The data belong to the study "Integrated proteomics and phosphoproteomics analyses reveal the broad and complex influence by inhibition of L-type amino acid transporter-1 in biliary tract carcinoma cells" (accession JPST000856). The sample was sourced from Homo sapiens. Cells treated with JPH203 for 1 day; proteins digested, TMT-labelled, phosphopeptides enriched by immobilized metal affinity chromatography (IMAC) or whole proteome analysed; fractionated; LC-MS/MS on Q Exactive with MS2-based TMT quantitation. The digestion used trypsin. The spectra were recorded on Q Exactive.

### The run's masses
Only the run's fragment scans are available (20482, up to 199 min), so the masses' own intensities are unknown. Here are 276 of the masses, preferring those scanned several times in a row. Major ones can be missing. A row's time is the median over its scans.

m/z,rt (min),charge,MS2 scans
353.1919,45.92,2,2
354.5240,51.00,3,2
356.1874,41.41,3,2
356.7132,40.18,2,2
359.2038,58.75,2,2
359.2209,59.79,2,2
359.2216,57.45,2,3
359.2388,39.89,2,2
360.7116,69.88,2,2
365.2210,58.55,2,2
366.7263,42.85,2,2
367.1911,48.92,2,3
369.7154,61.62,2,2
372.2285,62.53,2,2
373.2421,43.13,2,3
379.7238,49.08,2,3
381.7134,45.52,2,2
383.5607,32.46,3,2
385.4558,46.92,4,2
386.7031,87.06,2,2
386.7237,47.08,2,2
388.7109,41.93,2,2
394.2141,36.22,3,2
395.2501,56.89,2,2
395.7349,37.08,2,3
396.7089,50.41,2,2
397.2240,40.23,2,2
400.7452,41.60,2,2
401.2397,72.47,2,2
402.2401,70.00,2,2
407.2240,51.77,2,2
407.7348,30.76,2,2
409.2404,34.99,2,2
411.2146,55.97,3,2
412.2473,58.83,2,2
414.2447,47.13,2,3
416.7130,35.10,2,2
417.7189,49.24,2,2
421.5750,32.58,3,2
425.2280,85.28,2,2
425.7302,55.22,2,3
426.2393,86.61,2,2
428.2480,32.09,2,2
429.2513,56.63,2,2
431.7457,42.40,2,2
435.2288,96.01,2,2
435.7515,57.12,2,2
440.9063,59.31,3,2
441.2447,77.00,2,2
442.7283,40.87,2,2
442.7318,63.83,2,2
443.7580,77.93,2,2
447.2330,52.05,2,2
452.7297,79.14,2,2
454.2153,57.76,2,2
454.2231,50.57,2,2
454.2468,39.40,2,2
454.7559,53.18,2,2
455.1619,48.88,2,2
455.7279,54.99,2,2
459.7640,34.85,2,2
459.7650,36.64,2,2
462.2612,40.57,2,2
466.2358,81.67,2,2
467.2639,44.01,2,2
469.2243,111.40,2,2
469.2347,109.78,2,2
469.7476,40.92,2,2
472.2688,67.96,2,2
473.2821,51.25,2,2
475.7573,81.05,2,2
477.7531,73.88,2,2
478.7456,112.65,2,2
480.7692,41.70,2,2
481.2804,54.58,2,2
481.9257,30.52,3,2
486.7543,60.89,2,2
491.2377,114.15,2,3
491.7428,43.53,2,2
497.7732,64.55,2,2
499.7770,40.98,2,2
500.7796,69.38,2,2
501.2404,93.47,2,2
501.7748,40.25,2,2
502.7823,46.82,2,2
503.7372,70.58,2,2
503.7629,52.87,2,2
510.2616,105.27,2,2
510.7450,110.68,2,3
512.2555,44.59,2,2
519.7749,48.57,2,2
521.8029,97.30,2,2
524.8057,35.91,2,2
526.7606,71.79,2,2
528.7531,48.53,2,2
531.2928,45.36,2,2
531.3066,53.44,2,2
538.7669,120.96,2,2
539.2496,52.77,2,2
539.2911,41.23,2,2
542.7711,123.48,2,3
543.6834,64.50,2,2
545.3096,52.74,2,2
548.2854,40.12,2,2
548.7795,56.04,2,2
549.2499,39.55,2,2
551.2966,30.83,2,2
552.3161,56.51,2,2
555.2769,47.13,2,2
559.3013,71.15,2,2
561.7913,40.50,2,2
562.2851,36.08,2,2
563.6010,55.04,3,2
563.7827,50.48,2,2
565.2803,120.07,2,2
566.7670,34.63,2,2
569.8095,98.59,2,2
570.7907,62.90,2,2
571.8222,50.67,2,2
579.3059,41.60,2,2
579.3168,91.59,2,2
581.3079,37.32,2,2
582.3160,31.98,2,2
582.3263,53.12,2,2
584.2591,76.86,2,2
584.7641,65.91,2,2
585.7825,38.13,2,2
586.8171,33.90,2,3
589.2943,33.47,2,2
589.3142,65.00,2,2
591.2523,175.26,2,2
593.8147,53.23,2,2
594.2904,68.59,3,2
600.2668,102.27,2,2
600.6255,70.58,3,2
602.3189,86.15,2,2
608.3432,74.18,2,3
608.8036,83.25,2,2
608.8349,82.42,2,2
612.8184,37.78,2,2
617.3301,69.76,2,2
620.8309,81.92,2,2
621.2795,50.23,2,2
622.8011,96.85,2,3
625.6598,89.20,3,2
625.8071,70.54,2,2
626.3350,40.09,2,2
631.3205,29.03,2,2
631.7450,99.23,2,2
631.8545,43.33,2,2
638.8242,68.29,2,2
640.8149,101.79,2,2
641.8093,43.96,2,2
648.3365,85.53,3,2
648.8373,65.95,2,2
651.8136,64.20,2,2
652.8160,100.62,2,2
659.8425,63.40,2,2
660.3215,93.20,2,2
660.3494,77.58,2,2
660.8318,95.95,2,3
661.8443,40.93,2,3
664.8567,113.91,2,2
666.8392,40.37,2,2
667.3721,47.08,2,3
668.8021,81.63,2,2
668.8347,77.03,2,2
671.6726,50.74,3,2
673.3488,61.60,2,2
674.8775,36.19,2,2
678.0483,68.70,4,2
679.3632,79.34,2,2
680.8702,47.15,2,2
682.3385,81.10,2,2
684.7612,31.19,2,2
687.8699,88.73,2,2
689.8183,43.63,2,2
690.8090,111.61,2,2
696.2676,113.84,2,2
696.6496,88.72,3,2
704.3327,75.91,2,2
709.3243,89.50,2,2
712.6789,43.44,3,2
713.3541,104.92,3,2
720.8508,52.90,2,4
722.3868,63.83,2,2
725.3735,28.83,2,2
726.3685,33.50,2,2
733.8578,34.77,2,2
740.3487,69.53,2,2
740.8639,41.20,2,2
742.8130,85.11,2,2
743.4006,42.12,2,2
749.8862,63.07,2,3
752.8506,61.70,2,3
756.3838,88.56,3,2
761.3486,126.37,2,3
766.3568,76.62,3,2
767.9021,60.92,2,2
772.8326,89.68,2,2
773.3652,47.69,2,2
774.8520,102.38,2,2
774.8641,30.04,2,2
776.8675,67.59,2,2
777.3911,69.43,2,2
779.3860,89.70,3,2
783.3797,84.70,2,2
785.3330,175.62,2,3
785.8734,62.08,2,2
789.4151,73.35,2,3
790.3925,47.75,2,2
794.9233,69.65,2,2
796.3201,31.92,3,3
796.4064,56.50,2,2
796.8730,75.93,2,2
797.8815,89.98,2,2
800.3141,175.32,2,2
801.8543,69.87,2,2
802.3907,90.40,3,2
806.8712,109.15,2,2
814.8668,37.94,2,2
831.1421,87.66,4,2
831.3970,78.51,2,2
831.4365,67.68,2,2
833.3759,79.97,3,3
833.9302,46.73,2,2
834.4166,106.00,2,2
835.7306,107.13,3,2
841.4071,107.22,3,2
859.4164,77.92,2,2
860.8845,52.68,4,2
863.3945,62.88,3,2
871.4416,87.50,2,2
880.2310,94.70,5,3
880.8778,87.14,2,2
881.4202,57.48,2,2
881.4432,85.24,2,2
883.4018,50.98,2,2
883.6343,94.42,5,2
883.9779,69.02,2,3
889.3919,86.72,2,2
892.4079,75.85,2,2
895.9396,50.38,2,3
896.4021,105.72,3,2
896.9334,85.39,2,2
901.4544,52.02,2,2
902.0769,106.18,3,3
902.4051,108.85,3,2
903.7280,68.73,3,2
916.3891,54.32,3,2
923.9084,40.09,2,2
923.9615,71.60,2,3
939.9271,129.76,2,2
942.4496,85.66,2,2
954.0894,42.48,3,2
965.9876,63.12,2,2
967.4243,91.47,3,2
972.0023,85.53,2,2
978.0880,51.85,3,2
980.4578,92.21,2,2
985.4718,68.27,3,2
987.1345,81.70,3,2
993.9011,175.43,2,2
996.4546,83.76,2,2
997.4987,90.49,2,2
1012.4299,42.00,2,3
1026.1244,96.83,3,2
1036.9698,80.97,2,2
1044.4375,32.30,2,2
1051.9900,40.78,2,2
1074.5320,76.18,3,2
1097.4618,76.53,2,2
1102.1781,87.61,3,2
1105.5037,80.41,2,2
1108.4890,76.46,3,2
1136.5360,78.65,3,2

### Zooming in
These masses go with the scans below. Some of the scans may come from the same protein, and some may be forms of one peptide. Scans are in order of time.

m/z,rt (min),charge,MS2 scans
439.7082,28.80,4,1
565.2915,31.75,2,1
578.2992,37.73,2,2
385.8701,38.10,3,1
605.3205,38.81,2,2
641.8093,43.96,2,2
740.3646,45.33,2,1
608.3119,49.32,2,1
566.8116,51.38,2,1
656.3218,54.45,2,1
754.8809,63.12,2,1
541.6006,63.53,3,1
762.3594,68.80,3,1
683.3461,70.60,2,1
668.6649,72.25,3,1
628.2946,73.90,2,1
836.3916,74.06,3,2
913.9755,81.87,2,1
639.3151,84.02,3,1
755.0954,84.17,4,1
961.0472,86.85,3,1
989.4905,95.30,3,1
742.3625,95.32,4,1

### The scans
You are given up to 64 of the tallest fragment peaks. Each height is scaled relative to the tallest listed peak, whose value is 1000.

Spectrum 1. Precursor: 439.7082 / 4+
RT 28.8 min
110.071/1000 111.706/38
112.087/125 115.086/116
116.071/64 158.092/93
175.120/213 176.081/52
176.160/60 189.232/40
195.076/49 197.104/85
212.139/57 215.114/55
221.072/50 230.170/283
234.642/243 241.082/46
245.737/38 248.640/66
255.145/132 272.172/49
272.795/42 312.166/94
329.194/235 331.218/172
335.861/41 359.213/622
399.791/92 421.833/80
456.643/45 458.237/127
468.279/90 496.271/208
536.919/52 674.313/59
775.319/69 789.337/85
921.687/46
Best candidate: [TMT6plex]-EHEEGRDSEEGPR
How sure: very high
Assigned peaks: y1 (175.120) | y2 (272.172) | y3 (329.194) | y4 (458.237) | y6 (674.313) | y7 (789.337) | b1 (359.213) | b2 (496.271) | b2^2+ (248.640) | y1-NH3 (158.092) | y2-NH3 (255.145) | y3-NH3 (312.166) | a1 (331.218) | a2 (468.279) | immonium H (110.071) | immonium R-NH3 (112.087) | tag ion (230.170)

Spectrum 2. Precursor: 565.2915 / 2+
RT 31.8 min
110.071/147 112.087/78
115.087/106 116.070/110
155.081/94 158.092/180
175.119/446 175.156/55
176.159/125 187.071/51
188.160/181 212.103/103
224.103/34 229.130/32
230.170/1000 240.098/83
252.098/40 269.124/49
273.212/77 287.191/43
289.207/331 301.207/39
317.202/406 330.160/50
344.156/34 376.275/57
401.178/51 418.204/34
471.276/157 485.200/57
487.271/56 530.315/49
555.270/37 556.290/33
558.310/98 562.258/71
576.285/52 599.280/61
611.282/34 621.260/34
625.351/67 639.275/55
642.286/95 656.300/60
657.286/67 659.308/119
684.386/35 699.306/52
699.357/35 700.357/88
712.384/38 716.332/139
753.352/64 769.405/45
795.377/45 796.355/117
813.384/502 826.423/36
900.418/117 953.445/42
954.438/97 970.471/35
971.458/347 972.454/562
Best candidate: [TMT6plex]-SPGPGSGGER
How sure: very high
Assigned peaks: y1 (175.119) | y4 (418.204) | y6 (562.258) | y7 (659.308) | y7^2+ (330.160) | y8 (716.332) | y9 (813.384) | b1 (317.202) | b3 (471.276) | b5 (625.351) | b6 (712.384) | b7 (769.405) | b8 (826.423) | y1-NH3 (158.092) | y3-NH3 (344.156) | y4-NH3 (401.178) | y7-NH3 (642.286) | y8-NH3 (699.306) | y9-H2O (795.377) | y9-NH3 (796.355) | a1 (289.207) | a6 (684.386) | prec-H2O^2+ (556.290) | internal-GPG (212.103) | internal-PGSGGE (485.200) | immonium R-NH3 (112.087) | tag ion (230.170)

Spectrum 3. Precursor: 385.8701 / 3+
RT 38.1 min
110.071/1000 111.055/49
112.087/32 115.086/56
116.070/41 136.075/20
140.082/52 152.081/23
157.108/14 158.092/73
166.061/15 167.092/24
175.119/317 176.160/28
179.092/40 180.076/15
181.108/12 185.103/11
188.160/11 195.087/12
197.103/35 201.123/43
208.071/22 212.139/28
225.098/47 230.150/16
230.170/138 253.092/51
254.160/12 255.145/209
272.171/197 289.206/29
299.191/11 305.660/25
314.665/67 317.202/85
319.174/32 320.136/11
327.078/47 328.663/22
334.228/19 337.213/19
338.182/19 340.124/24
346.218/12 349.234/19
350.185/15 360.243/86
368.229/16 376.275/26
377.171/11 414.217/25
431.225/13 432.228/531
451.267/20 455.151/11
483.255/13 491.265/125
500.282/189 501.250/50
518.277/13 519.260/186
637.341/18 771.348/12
Best candidate: [TMT6plex]-SDSHDIPR
How sure: very high
Assigned peaks: y1 (175.119) | y2 (272.171) | y4 (500.282) | y5 (637.341) | y5^2+ (319.174) | b1 (317.202) | b2 (432.228) | b3 (519.260) | b4^2+ (328.663) | b5 (771.348) | y1-H2O (157.108) | y1-NH3 (158.092) | y2-H2O (254.160) | y2-NH3 (255.145) | y3-NH3 (368.229) | y4-NH3 (483.255) | b2-H2O (414.217) | b3-H2O (501.250) | b5-H2O^2+ (377.171) | a1 (289.206) | a3 (491.265) | internal-SH-CO (197.103) | internal-SH (225.098) | internal-HD (253.092) | internal-DSH (340.124) | internal-DSHD (455.151) | immonium H (110.071) | immonium R-NH3 (112.087) | tag ion (230.170)

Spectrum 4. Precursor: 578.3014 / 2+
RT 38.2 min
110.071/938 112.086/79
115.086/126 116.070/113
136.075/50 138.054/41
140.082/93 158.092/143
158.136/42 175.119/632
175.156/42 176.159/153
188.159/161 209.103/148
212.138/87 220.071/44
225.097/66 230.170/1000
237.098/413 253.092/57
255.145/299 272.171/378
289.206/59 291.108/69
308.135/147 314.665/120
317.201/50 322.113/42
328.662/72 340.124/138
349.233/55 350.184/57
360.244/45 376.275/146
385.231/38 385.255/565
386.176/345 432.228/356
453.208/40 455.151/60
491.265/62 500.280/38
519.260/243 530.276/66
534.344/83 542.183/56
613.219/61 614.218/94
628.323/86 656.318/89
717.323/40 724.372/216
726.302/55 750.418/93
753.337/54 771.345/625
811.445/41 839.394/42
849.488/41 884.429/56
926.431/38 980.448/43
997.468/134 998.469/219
The same neutral mass as scan 3, in a different charge state and at about the same time. The peaks in common include scan 3's b1, b2, b3, b4^2+, b5, y1, y2 and y4.
Best candidate: [TMT6plex]-SDSHDIPR
How sure: very high
Assigned peaks: y1 (175.119) | y2 (272.171) | y3 (385.255) | y4 (500.280) | y6 (724.372) | y7 (839.394) | b1 (317.201) | b2 (432.228) | b3 (519.260) | b4 (656.318) | b4^2+ (328.662) | b5 (771.345) | b5^2+ (386.176) | b6 (884.429) | y1-NH3 (158.092) | y2-NH3 (255.145) | b5-H2O (753.337) | a1 (289.206) | a3 (491.265) | a4 (628.323) | internal-SH (225.097) | internal-HD (253.092) | internal-DSH-H2O (322.113) | internal-DSH (340.124) | internal-SHDI (453.208) | internal-DSHD (455.151) | immonium H (110.071) | immonium R-NH3 (112.086) | tag ion (230.170)

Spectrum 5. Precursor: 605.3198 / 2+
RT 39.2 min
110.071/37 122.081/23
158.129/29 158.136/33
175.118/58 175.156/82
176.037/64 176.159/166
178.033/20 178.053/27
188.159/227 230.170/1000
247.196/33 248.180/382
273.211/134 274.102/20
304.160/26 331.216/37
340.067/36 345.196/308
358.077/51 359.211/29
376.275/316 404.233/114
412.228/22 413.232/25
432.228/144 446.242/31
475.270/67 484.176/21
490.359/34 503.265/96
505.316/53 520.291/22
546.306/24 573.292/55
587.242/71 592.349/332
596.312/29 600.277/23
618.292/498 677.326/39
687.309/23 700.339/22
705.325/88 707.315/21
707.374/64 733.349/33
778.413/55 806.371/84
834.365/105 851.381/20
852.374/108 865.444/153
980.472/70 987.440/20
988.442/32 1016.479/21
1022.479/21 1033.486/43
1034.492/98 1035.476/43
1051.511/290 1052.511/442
Best candidate: [TMT6plex]-DSADSEK[TMT6plex]
How sure: very high
Assigned peaks: y1 (376.275) | y2 (505.316) | y3 (592.349) | y4 (707.374) | y5 (778.413) | y6 (865.444) | b1 (345.196) | b2 (432.228) | b3 (503.265) | b4 (618.292) | b5 (705.325) | b6 (834.365) | b4-H2O (600.277) | b5-H2O (687.309) | a2 (404.233) | a3 (475.270) | a5 (677.326) | a6 (806.371) | prec-H2O^2+ (596.312) | internal-SAD (274.102) | tag ion (230.170)

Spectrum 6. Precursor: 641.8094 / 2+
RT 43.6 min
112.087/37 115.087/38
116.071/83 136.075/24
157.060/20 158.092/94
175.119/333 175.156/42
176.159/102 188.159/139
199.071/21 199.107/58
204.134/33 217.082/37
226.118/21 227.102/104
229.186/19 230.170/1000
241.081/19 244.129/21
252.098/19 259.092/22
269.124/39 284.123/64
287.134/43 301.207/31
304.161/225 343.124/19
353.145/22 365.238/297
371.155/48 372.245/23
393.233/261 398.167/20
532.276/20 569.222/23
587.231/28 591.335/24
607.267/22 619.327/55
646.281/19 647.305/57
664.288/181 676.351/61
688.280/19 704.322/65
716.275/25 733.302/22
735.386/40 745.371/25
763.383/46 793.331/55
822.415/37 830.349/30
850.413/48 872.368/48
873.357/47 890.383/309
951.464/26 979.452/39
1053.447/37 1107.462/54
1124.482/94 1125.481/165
Best candidate: [TMT6plex]-YPEGSSEER
How sure: very high
Assigned peaks: y1 (175.119) | y2 (304.161) | y5 (607.267) | y6 (664.288) | y7 (793.331) | y8 (890.383) | b1 (393.233) | b3 (619.327) | b4 (676.351) | b5 (763.383) | b6 (850.413) | b7 (979.452) | y1-NH3 (158.092) | y2-NH3 (287.134) | y6-H2O (646.281) | y8-H2O (872.368) | y8-NH3 (873.357) | b5-H2O (745.371) | a1 (365.238) | a3 (591.335) | a5 (735.386) | a6 (822.415) | a7 (951.464) | internal-SE-H2O (199.071) | internal-PE-CO (199.107) | internal-SE (217.082) | internal-PE (227.102) | internal-EE-H2O (241.081) | internal-EE (259.092) | internal-PEG (284.123) | internal-PEGS (371.155) | internal-PEGSSE (587.231) | immonium R-NH3 (112.087) | immonium Y (136.075) | tag ion (230.170)

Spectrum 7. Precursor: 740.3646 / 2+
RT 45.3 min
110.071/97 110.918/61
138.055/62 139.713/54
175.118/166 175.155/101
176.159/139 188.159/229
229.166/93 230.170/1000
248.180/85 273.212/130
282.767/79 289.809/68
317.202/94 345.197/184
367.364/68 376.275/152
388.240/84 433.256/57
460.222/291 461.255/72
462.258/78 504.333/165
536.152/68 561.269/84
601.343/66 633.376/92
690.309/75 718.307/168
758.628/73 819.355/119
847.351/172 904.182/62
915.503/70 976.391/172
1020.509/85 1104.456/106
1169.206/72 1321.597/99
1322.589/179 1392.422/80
Best candidate: [TMT6plex]-DDEEEEQK[TMT6plex]
How sure: very high
Assigned peaks: y1 (376.275) | y2 (504.333) | y3 (633.376) | y6 (1020.509) | b1 (345.197) | b2 (460.222) | b4 (718.307) | b5 (847.351) | b6 (976.391) | b7 (1104.456) | a1 (317.202) | a3 (561.269) | a4 (690.309) | a5 (819.355) | tag ion (230.170)

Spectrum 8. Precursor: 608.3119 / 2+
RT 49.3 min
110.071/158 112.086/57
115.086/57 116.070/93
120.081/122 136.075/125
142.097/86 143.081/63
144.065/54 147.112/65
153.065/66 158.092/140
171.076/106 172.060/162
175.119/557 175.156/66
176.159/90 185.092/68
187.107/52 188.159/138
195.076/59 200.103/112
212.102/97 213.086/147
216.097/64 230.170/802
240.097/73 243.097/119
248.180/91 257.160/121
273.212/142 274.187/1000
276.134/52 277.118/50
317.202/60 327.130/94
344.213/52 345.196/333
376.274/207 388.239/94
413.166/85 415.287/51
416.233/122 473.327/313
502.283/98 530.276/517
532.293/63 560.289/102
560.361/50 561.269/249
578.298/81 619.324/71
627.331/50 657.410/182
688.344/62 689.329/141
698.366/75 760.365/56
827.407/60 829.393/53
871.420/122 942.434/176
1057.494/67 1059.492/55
Best candidate: [TMT6plex]-DANPAEDVR
How sure: very high
Assigned peaks: y1 (175.119) | y2 (274.187) | y8 (871.420) | b1 (345.196) | b2 (416.233) | b3 (530.276) | b4 (627.331) | b5 (698.366) | b6 (827.407) | b7 (942.434) | y1-NH3 (158.092) | y2-NH3 (257.160) | a1 (317.202) | a2 (388.239) | a3 (502.283) | internal-PAED (413.166) | immonium R-NH3 (112.086) | tag ion (230.170)

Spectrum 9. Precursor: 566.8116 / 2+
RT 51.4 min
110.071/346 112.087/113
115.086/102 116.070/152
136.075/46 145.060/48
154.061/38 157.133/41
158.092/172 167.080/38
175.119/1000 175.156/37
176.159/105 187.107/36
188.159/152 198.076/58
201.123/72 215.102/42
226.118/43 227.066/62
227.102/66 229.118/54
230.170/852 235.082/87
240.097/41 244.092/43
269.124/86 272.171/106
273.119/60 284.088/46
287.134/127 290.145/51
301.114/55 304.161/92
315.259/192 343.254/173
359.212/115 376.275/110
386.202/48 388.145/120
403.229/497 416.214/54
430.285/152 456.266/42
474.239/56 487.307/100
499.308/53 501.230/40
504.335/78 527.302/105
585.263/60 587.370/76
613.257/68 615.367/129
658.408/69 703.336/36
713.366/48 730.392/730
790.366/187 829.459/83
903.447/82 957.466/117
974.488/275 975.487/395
Best candidate: [TMT6plex]-LSGQDVER
How sure: very high
Assigned peaks: y1 (175.119) | y2 (304.161) | y3 (403.229) | y6 (703.336) | y7 (790.366) | b1 (343.254) | b2 (430.285) | b3 (487.307) | b4 (615.367) | b5 (730.392) | b6 (829.459) | y1-NH3 (158.092) | y2-NH3 (287.134) | y3-NH3 (386.202) | y4-NH3 (501.230) | b5-NH3 (713.366) | a1 (315.259) | a4 (587.370) | internal-SG (145.060) | internal-DV-CO (187.107) | internal-VE-CO (201.123) | internal-DV (215.102) | internal-VE (229.118) | internal-QD (244.092) | internal-SGQ (273.119) | internal-GQD (301.114) | internal-SGQD (388.145) | immonium R-NH3 (112.087) | tag ion (230.170)

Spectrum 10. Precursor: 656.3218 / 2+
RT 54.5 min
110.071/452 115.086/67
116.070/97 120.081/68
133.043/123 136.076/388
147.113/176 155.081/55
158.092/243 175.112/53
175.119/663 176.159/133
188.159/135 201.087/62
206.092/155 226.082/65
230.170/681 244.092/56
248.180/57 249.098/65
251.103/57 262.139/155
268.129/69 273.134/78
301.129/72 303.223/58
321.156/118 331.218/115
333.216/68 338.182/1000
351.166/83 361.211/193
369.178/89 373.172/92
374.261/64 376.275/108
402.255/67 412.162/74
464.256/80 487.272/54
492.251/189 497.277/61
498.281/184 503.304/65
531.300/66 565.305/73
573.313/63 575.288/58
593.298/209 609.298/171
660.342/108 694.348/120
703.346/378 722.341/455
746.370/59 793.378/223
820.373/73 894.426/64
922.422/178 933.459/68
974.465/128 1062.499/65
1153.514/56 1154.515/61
Best candidate: [TMT6plex]-TAEGDVGDYR
How sure: very high
Assigned peaks: y1 (175.119) | y2 (338.182) | y5 (609.298) | b1 (331.218) | b2 (402.255) | b3 (531.300) | b5 (703.346) | b8 (974.465) | y1-NH3 (158.092) | y2-NH3 (321.156) | a1 (303.223) | a2 (374.261) | a3 (503.304) | immonium Y (136.076) | tag ion (230.170)

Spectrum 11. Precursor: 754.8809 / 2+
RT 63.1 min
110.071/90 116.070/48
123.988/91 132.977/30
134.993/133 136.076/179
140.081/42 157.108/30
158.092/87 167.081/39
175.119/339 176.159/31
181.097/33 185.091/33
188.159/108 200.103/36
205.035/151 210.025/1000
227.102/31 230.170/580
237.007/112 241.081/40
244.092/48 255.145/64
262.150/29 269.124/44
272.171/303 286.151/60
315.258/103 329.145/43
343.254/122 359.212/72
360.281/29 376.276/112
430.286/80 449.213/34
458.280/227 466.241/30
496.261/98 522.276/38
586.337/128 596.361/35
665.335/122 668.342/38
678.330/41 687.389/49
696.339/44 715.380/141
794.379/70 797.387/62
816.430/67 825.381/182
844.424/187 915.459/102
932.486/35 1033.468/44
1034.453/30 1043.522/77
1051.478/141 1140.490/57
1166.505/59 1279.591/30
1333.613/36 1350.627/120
Best candidate: [TMT6plex]-LDQEEAQYQR
How sure: very high
Assigned peaks: y1 (175.119) | y3 (466.241) | y5 (665.335) | y6 (794.379) | y8 (1051.478) | y9 (1166.505) | b1 (343.254) | b2 (458.280) | b3 (586.337) | b4 (715.380) | b5 (844.424) | b6 (915.459) | b7 (1043.522) | y1-H2O (157.108) | y1-NH3 (158.092) | y2-NH3 (286.151) | y3-NH3 (449.213) | y8-H2O (1033.468) | y8-NH3 (1034.453) | a1 (315.258) | a2 (430.286) | a4 (687.389) | a5 (816.430) | internal-EAQ (329.145) | immonium Y (136.076) | tag ion (230.170)

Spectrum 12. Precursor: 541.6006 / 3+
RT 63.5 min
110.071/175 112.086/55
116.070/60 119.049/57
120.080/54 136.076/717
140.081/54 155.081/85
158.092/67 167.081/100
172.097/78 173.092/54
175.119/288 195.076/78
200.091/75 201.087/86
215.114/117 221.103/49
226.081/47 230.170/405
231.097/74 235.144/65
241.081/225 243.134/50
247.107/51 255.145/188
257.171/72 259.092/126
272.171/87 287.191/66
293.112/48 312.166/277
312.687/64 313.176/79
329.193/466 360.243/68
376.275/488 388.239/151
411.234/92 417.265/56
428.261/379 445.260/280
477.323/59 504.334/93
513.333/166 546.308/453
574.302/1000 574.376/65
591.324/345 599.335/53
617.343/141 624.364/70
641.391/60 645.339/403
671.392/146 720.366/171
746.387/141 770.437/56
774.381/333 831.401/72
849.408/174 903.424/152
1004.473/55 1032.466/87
Best candidate: [TMT6plex]-GTGEAEEEYVGPR
How sure: very high
Assigned peaks: y1 (175.119) | y2 (272.171) | y3 (329.193) | y4 (428.261) | y5 (591.324) | y6 (720.366) | y7 (849.408) | b1 (287.191) | b2 (388.239) | b3 (445.260) | b4 (574.302) | b5 (645.339) | b6 (774.381) | b7 (903.424) | b8 (1032.466) | y1-NH3 (158.092) | y2-NH3 (255.145) | y3-NH3 (312.166) | y4-NH3 (411.234) | y7-H2O (831.401) | a2 (360.243) | a3 (417.265) | a4 (546.308) | a5 (617.343) | a6 (746.387) | a8 (1004.473) | internal-GP (155.081) | internal-EA-CO (173.092) | internal-EA (201.087) | internal-EE-CO (231.097) | internal-EE-H2O (241.081) | internal-EE (259.092) | internal-EY (293.112) | immonium R-NH3 (112.086) | immonium Y (136.076) | tag ion (230.170)

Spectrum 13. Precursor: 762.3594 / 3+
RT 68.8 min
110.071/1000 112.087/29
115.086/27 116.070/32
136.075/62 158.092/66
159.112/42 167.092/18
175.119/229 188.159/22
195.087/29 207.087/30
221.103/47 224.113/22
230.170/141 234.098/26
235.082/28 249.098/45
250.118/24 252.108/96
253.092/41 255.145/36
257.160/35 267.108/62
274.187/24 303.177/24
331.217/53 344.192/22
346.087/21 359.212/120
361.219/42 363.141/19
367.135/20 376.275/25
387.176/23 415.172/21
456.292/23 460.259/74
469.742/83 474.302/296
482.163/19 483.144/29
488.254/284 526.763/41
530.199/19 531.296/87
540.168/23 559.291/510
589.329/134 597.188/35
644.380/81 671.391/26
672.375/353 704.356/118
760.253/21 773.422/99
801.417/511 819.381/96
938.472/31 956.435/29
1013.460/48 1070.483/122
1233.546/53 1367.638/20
Best candidate: [TMT6plex]-EEAIEHNYGGHDDDLSVR
How sure: very high
Assigned peaks: y1 (175.119) | y2 (274.187) | y3 (361.219) | y4 (474.302) | y5 (589.329) | y6 (704.356) | y7 (819.381) | y8 (956.435) | y9 (1013.460) | y10 (1070.483) | y11 (1233.546) | b1 (359.212) | b2 (488.254) | b3 (559.291) | b4 (672.375) | b5 (801.417) | b6 (938.472) | b6^2+ (469.742) | b7^2+ (526.763) | y1-NH3 (158.092) | y2-NH3 (257.160) | y3-NH3 (344.192) | y4-H2O (456.292) | a1 (331.217) | a2 (460.259) | a3 (531.296) | a4 (644.380) | a5 (773.422) | internal-GH-CO (167.092) | internal-GH (195.087) | internal-HN-CO (224.113) | internal-EH-H2O (249.098) | internal-HN (252.108) | internal-HD (253.092) | internal-EH (267.108) | internal-DDD (346.087) | internal-GGHD (367.135) | internal-HNY (415.172) | internal-HDDD (483.144) | immonium H (110.071) | immonium R-NH3 (112.087) | immonium Y (136.075) | tag ion (230.170)

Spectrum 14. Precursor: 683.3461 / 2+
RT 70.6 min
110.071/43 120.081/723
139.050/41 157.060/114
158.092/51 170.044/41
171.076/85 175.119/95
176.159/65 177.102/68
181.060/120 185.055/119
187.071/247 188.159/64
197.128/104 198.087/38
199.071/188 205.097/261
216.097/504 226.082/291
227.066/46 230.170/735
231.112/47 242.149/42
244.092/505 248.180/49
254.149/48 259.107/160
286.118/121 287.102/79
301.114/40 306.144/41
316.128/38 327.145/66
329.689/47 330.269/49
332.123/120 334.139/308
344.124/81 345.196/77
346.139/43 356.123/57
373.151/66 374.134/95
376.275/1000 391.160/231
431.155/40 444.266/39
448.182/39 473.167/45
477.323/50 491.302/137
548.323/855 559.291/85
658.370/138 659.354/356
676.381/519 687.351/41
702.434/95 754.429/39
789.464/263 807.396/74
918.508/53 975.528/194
Best candidate: NEFGEIQGDK[TMT6plex]
How sure: very high
Assigned peaks: y1 (376.275) | y2 (491.302) | y3 (548.323) | y4 (676.381) | y5 (789.464) | y6 (918.508) | y7 (975.528) | b2 (244.092) | b3 (391.160) | b4 (448.182) | y4-H2O (658.370) | y4-NH3 (659.354) | b2-H2O (226.082) | b2-NH3 (227.066) | b3-H2O (373.151) | b3-NH3 (374.134) | b4-NH3 (431.155) | a2 (216.097) | internal-FG-CO (177.102) | internal-GE (187.071) | internal-FG (205.097) | internal-IQ (242.149) | internal-QGD (301.114) | internal-EFG-H2O (316.128) | internal-EFG (334.139) | immonium F (120.081) | tag ion (230.170)

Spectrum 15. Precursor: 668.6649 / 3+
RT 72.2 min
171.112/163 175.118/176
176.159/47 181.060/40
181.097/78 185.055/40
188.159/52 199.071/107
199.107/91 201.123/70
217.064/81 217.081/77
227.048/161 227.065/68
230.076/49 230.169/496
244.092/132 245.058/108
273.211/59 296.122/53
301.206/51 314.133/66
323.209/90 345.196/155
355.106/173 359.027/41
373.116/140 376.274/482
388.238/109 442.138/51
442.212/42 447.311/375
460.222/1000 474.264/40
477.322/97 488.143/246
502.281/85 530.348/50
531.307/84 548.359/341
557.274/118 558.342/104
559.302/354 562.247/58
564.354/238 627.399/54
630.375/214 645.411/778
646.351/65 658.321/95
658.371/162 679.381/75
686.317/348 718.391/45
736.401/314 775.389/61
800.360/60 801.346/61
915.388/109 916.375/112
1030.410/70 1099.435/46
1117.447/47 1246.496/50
Best candidate: [TMT6plex]-DDPENDN[Deamidated]SELPTAK[TMT6plex]
How sure: moderate
Also possible: [TMT6plex]-DDPEN[Deamidated]DNSELPTAK[TMT6plex] (very low)
The doubt is over which residue is modified.
Assigned peaks under the best match: y1 (376.274) | y2 (447.311) | y3 (548.359) | y4 (645.411) | y4^2+ (323.209) | b1 (345.196) | b2 (460.222) | b3 (557.274) | b4 (686.317) | b5 (800.360) | b6 (915.388) | b7 (1030.410) | b8 (1117.447) | b9 (1246.496) | y3-H2O (530.348) | y4-H2O (627.399) | b2-H2O (442.212) | b8-H2O (1099.435) | a4 (658.321) | internal-PT-CO (171.112) | internal-PT-H2O (181.097) | internal-SE-H2O (199.071) | internal-PT (199.107) | internal-SE (217.081) | internal-ND (230.076) | internal-EN (244.092) | tag ion (230.169)

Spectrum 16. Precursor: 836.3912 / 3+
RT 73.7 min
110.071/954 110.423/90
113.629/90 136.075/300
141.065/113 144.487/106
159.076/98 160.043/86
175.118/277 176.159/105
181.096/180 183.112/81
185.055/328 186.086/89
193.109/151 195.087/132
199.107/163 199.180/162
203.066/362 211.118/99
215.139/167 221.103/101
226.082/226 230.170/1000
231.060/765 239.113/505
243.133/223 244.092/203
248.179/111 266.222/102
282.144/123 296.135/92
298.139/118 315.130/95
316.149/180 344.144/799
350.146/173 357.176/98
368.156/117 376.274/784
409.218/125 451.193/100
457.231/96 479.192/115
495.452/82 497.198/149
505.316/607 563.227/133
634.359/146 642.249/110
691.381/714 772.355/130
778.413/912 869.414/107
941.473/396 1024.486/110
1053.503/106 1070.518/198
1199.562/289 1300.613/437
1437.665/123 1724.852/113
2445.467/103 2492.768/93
Best candidate: DDIIENAPTTHTEEYSGEEK[TMT6plex]
How sure: very high
Assigned peaks: y1 (376.274) | y2 (505.316) | y3 (634.359) | y4 (691.381) | y5 (778.413) | y6 (941.473) | y8 (1199.562) | y9 (1300.613) | b2 (231.060) | b3 (344.144) | b4 (457.231) | y7-NH3 (1053.503) | a2 (203.066) | a3 (316.149) | internal-PT-H2O (181.096) | internal-NA (186.086) | internal-PT (199.107) | internal-TH-CO (211.118) | internal-IE-CO (215.139) | internal-TH-H2O (221.103) | internal-EN-H2O (226.082) | internal-TH (239.113) | internal-IE (243.133) | internal-EN (244.092) | internal-ENA (315.130) | internal-HTE-H2O (350.146) | internal-IEN (357.176) | internal-HTE (368.156) | internal-HTEE (497.198) | immonium H (110.071) | immonium Y (136.075) | tag ion (230.170)

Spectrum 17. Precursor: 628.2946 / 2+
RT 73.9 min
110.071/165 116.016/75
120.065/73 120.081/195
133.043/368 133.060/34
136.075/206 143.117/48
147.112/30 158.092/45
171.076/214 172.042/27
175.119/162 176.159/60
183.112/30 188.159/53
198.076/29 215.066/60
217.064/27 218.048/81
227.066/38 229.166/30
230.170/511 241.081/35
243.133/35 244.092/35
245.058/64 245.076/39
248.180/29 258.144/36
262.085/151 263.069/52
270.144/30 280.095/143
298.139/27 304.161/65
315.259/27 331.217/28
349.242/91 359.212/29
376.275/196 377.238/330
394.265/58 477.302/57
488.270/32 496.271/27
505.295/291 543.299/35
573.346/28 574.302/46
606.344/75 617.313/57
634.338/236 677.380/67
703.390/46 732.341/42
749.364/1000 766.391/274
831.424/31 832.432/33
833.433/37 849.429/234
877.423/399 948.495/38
Best candidate: [TMT6plex]-FQEDQVC[Carbamidomethyl]T
How sure: very high
Assigned peaks: y1 (120.065) | y2 (280.095) | b1 (377.238) | b2 (505.295) | b3 (634.338) | b4 (749.364) | b5 (877.423) | y2-H2O (262.085) | b2-NH3 (488.270) | b3-NH3 (617.313) | b4-NH3 (732.341) | a1 (349.242) | a2 (477.302) | a3 (606.344) | a5 (849.429) | internal-ED-H2O (227.066) | internal-DQ (244.092) | internal-ED (245.076) | immonium F (120.081) | immonium C(cam) (133.043) | tag ion (230.170)

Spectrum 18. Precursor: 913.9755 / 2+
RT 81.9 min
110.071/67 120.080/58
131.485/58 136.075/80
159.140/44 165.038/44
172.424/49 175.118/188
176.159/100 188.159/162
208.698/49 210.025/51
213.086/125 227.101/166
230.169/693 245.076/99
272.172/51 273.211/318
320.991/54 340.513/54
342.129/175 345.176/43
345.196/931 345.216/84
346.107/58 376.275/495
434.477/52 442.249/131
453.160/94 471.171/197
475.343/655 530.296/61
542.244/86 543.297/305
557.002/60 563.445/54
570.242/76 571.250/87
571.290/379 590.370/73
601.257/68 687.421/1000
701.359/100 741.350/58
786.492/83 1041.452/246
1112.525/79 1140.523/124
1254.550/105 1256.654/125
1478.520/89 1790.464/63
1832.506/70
Best candidate: [TMT6plex]-DPEPEDEVPDVK[TMT6plex]
How sure: very high
Assigned peaks: y1 (376.275) | y2 (475.343) | y3 (590.370) | y4 (687.421) | y5 (786.492) | y9 (1256.654) | b1 (345.196) | b2 (442.249) | b3 (571.290) | b7 (1041.452) | b8 (1140.523) | a3 (543.297) | a8 (1112.525) | internal-PD (213.086) | internal-PE (227.101) | internal-ED (245.076) | internal-PED (342.129) | internal-EPED (471.171) | internal-PEDEV (570.242) | tag ion (230.169)

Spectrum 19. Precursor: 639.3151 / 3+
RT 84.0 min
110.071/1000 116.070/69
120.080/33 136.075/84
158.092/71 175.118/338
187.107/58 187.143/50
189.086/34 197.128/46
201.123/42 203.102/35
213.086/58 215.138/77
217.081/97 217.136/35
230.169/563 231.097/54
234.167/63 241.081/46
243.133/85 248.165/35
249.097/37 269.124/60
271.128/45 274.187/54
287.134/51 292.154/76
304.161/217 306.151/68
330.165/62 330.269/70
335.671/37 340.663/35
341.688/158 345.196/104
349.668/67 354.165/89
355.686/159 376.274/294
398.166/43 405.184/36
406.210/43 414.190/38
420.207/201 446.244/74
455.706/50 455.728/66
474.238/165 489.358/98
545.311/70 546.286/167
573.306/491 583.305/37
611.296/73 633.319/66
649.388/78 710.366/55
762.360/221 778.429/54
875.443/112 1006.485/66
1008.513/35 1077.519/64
Best candidate: [TMT6plex]-DEHSETIIELSEER
How sure: high
Assigned peaks: y1 (175.118) | y2 (304.161) | y5 (633.319) | y6 (762.360) | y7 (875.443) | b1 (345.196) | b2 (474.238) | b3 (611.296) | b3^2+ (306.151) | b4^2+ (349.668) | b5^2+ (414.190) | y1-NH3 (158.092) | y2-NH3 (287.134) | b4-H2O^2+ (340.663) | b5-H2O^2+ (405.184) | b6-H2O^2+ (455.706) | a2 (446.244) | a3 (583.305) | internal-TI-CO (187.143) | internal-SE-CO (189.086) | internal-TI-H2O (197.128) | internal-LS (201.123) | internal-ET-CO (203.102) | internal-ET-H2O (213.086) | internal-TI (215.138) | internal-SE (217.081) | internal-ET (231.097) | internal-IE (243.133) | internal-ELS (330.165) | immonium H (110.071) | tag ion (230.169)

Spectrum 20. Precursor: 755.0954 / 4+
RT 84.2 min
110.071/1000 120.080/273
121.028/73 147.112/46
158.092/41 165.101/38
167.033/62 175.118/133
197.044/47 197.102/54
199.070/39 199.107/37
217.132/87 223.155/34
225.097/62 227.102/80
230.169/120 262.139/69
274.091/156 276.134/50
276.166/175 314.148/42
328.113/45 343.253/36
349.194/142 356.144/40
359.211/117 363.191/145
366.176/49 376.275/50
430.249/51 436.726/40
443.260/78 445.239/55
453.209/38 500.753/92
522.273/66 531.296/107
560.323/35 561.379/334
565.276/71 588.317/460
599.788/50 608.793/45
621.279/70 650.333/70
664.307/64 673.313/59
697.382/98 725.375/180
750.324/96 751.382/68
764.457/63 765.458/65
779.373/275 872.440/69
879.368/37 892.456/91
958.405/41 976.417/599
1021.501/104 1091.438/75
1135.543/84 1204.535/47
Best candidate: [TMT6plex]-EATGHFQESEPFSHIDPEESEETR
How sure: very high
Assigned peaks: y1 (175.118) | y2 (276.166) | y5 (621.279) | y6 (750.324) | y7 (879.368) | y8 (976.417) | y9 (1091.438) | y10 (1204.535) | b1 (359.211) | b2 (430.249) | b3 (531.296) | b4 (588.317) | b5 (725.375) | b5^2+ (363.191) | b6 (872.440) | b6^2+ (436.726) | b7^2+ (500.753) | b8^2+ (565.276) | b9^2+ (608.793) | b10^2+ (673.313) | y1-NH3 (158.092) | y8-H2O (958.405) | b9-H2O^2+ (599.788) | b10-H2O^2+ (664.307) | a4 (560.323) | a5 (697.382) | internal-SH-CO (197.102) | internal-EP-CO (199.107) | internal-SH (225.097) | internal-EP (227.102) | internal-FQ (276.134) | internal-PEE (356.144) | internal-HID (366.176) | internal-SHID (453.209) | immonium H (110.071) | immonium F (120.080) | tag ion (230.169)

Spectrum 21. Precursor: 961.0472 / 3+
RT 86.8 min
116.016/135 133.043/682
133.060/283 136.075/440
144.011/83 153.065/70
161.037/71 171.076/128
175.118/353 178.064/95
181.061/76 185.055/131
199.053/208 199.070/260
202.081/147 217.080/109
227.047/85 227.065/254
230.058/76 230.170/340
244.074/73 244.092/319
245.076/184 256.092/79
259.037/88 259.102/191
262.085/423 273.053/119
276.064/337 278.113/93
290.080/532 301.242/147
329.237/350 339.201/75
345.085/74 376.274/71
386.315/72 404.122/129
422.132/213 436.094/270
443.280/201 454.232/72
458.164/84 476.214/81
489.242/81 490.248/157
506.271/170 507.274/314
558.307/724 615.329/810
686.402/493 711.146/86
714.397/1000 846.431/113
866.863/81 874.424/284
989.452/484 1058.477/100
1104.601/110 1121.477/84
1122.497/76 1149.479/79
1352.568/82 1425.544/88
Best candidate: none found

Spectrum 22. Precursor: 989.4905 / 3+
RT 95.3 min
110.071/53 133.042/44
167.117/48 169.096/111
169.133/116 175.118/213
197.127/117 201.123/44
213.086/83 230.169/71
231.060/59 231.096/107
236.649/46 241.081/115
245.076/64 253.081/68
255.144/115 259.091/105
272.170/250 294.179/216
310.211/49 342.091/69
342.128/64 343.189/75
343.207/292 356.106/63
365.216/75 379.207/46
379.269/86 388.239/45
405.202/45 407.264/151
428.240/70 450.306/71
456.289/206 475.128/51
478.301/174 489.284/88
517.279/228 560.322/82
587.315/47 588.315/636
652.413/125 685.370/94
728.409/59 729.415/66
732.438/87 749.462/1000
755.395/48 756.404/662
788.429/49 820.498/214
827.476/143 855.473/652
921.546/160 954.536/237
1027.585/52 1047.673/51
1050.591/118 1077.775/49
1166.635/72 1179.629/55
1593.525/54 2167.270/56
Best candidate: [TMT6plex]-GTEAPAVVTEEEDDDEETAPPVIAPR
How sure: high
Assigned peaks: y1 (175.118) | y2 (272.170) | y3 (343.207) | y4 (456.289) | y6 (652.413) | y7 (749.462) | y8 (820.498) | y9 (921.546) | y10 (1050.591) | y11 (1179.629) | b2 (388.239) | b3 (517.279) | b4 (588.315) | b5 (685.370) | b6 (756.404) | b7 (855.473) | b8 (954.536) | y2-NH3 (255.144) | y7-NH3 (732.438) | a3 (489.284) | a4 (560.322) | a6 (728.409) | a7 (827.476) | internal-AP (169.096) | internal-PV-CO (169.133) | internal-PV (197.127) | internal-VT (201.123) | internal-TE-H2O (213.086) | internal-DD (231.060) | internal-TE (231.096) | internal-EE-H2O (241.081) | internal-ED (245.076) | internal-EE (259.091) | internal-PPV (294.179) | internal-PVI (310.211) | internal-APPV (365.216) | internal-PPVI (407.264) | internal-EDDD (475.128) | internal-PPVIA (478.301) | tag ion (230.169)

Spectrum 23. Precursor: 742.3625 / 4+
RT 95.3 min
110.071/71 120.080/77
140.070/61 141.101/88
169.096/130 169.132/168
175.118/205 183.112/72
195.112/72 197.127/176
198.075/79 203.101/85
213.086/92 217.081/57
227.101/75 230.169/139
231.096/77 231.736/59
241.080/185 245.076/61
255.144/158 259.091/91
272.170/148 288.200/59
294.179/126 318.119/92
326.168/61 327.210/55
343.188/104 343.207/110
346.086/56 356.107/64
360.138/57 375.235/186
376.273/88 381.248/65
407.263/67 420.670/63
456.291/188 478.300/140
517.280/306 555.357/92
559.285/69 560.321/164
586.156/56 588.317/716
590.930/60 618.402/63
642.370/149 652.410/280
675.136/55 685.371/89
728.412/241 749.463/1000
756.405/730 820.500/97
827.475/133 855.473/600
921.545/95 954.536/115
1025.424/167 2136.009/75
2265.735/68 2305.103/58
Same neutral mass as scan 22, at another charge and at about the same time. Recurring here: scan 22's y1, y2, y3, y4, y6, y7, y8 and y9.
Best candidate: [TMT6plex]-GTEAPAVVTEEEDDDEETAPPVIAPR
How sure: very high
Assigned peaks: y1 (175.118) | y2 (272.170) | y3 (343.207) | y4 (456.291) | y5 (555.357) | y6 (652.410) | y7 (749.463) | y7^2+ (375.235) | y8 (820.500) | y9 (921.545) | b3 (517.280) | b4 (588.317) | b5 (685.371) | b6 (756.405) | b7 (855.473) | b8 (954.536) | y2-NH3 (255.144) | a4 (560.321) | a6 (728.412) | a7 (827.475) | internal-AP-CO (141.101) | internal-AP (169.096) | internal-PV-CO (169.132) | internal-PP (195.112) | internal-PV (197.127) | internal-TE-CO (203.101) | internal-TE-H2O (213.086) | internal-ED-CO (217.081) | internal-TE (231.096) | internal-EE-H2O (241.080) | internal-ED (245.076) | internal-EE (259.091) | internal-PPV (294.179) | internal-DDD (346.086) | internal-TEE (360.138) | internal-PVIA (381.248) | internal-PPVI (407.263) | internal-PPVIA (478.300) | tag ion (230.169)

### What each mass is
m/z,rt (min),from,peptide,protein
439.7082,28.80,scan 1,[TMT6plex]-EHEEGRDSEEGPR,HDGFL2
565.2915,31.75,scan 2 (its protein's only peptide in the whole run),[TMT6plex]-SPGPGSGGER,WDR73 (rests on one peptide)
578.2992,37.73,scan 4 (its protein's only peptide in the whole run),[TMT6plex]-SDSHDIPR,COX15 (rests on one peptide)
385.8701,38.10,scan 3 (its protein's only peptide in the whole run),[TMT6plex]-SDSHDIPR,COX15 (rests on one peptide)
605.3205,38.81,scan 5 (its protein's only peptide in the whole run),[TMT6plex]-DSADSEK[TMT6plex],YIPF6 (rests on one peptide)
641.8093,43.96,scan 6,[TMT6plex]-YPEGSSEER,TGM2 (or a close relative)
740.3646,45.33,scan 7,[TMT6plex]-DDEEEEQK[TMT6plex],CTNNBL1
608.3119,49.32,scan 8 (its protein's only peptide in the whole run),[TMT6plex]-DANPAEDVR,TRMT5 (rests on one peptide)
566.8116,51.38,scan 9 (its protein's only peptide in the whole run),[TMT6plex]-LSGQDVER,OGDHL (or a close relative) (rests on one peptide)
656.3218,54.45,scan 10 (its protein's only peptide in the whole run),[TMT6plex]-TAEGDVGDYR,GZF1 (rests on one peptide)
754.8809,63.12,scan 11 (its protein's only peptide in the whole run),[TMT6plex]-LDQEEAQYQR,BECN1 (rests on one peptide)
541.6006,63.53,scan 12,[TMT6plex]-GTGEAEEEYVGPR,BYSL
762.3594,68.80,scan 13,[TMT6plex]-EEAIEHNYGGHDDDLSVR,USP7
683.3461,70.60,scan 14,NEFGEIQGDK[TMT6plex],TGM2
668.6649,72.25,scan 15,[TMT6plex]-DDPENDN[Deamidated]SELPTAK[TMT6plex] (site uncertain),USP7
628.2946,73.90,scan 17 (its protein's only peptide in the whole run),[TMT6plex]-FQEDQVC[Carbamidomethyl]T,ZNG1A (rests on one peptide)
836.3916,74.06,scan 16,DDIIENAPTTHTEEYSGEEK[TMT6plex],PRMT5
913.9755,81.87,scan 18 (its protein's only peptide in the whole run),[TMT6plex]-DPEPEDEVPDVK[TMT6plex],MRPS5 (rests on one peptide)
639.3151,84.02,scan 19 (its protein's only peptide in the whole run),[TMT6plex]-DEHSETIIELSEER,CCDC88A (rests on one peptide)
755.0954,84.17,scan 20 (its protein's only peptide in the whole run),[TMT6plex]-EATGHFQESEPFSHIDPEESEETR,NCAPD2 (rests on one peptide)
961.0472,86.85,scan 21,unassigned,-
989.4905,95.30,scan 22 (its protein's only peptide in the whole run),[TMT6plex]-GTEAPAVVTEEEDDDEETAPPVIAPR,PAK2 (rests on one peptide)
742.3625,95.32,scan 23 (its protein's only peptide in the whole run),[TMT6plex]-GTEAPAVVTEEEDDDEETAPPVIAPR,PAK2 (rests on one peptide)

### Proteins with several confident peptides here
- Scans 6 and 14: 2 peptides of Protein-glutamine gamma-glutamyltransferase 2 (TGM2, P21980). These scans cover residues 318-327 and 445-453 of its 687 residues. 1 of the peptides could also come from a close relative.
- Scans 13 and 15: 2 peptides of Ubiquitin carboxyl-terminal hydrolase 7 (USP7, Q93009). These scans cover residues 491-508 and 771-784 of its 1102 residues.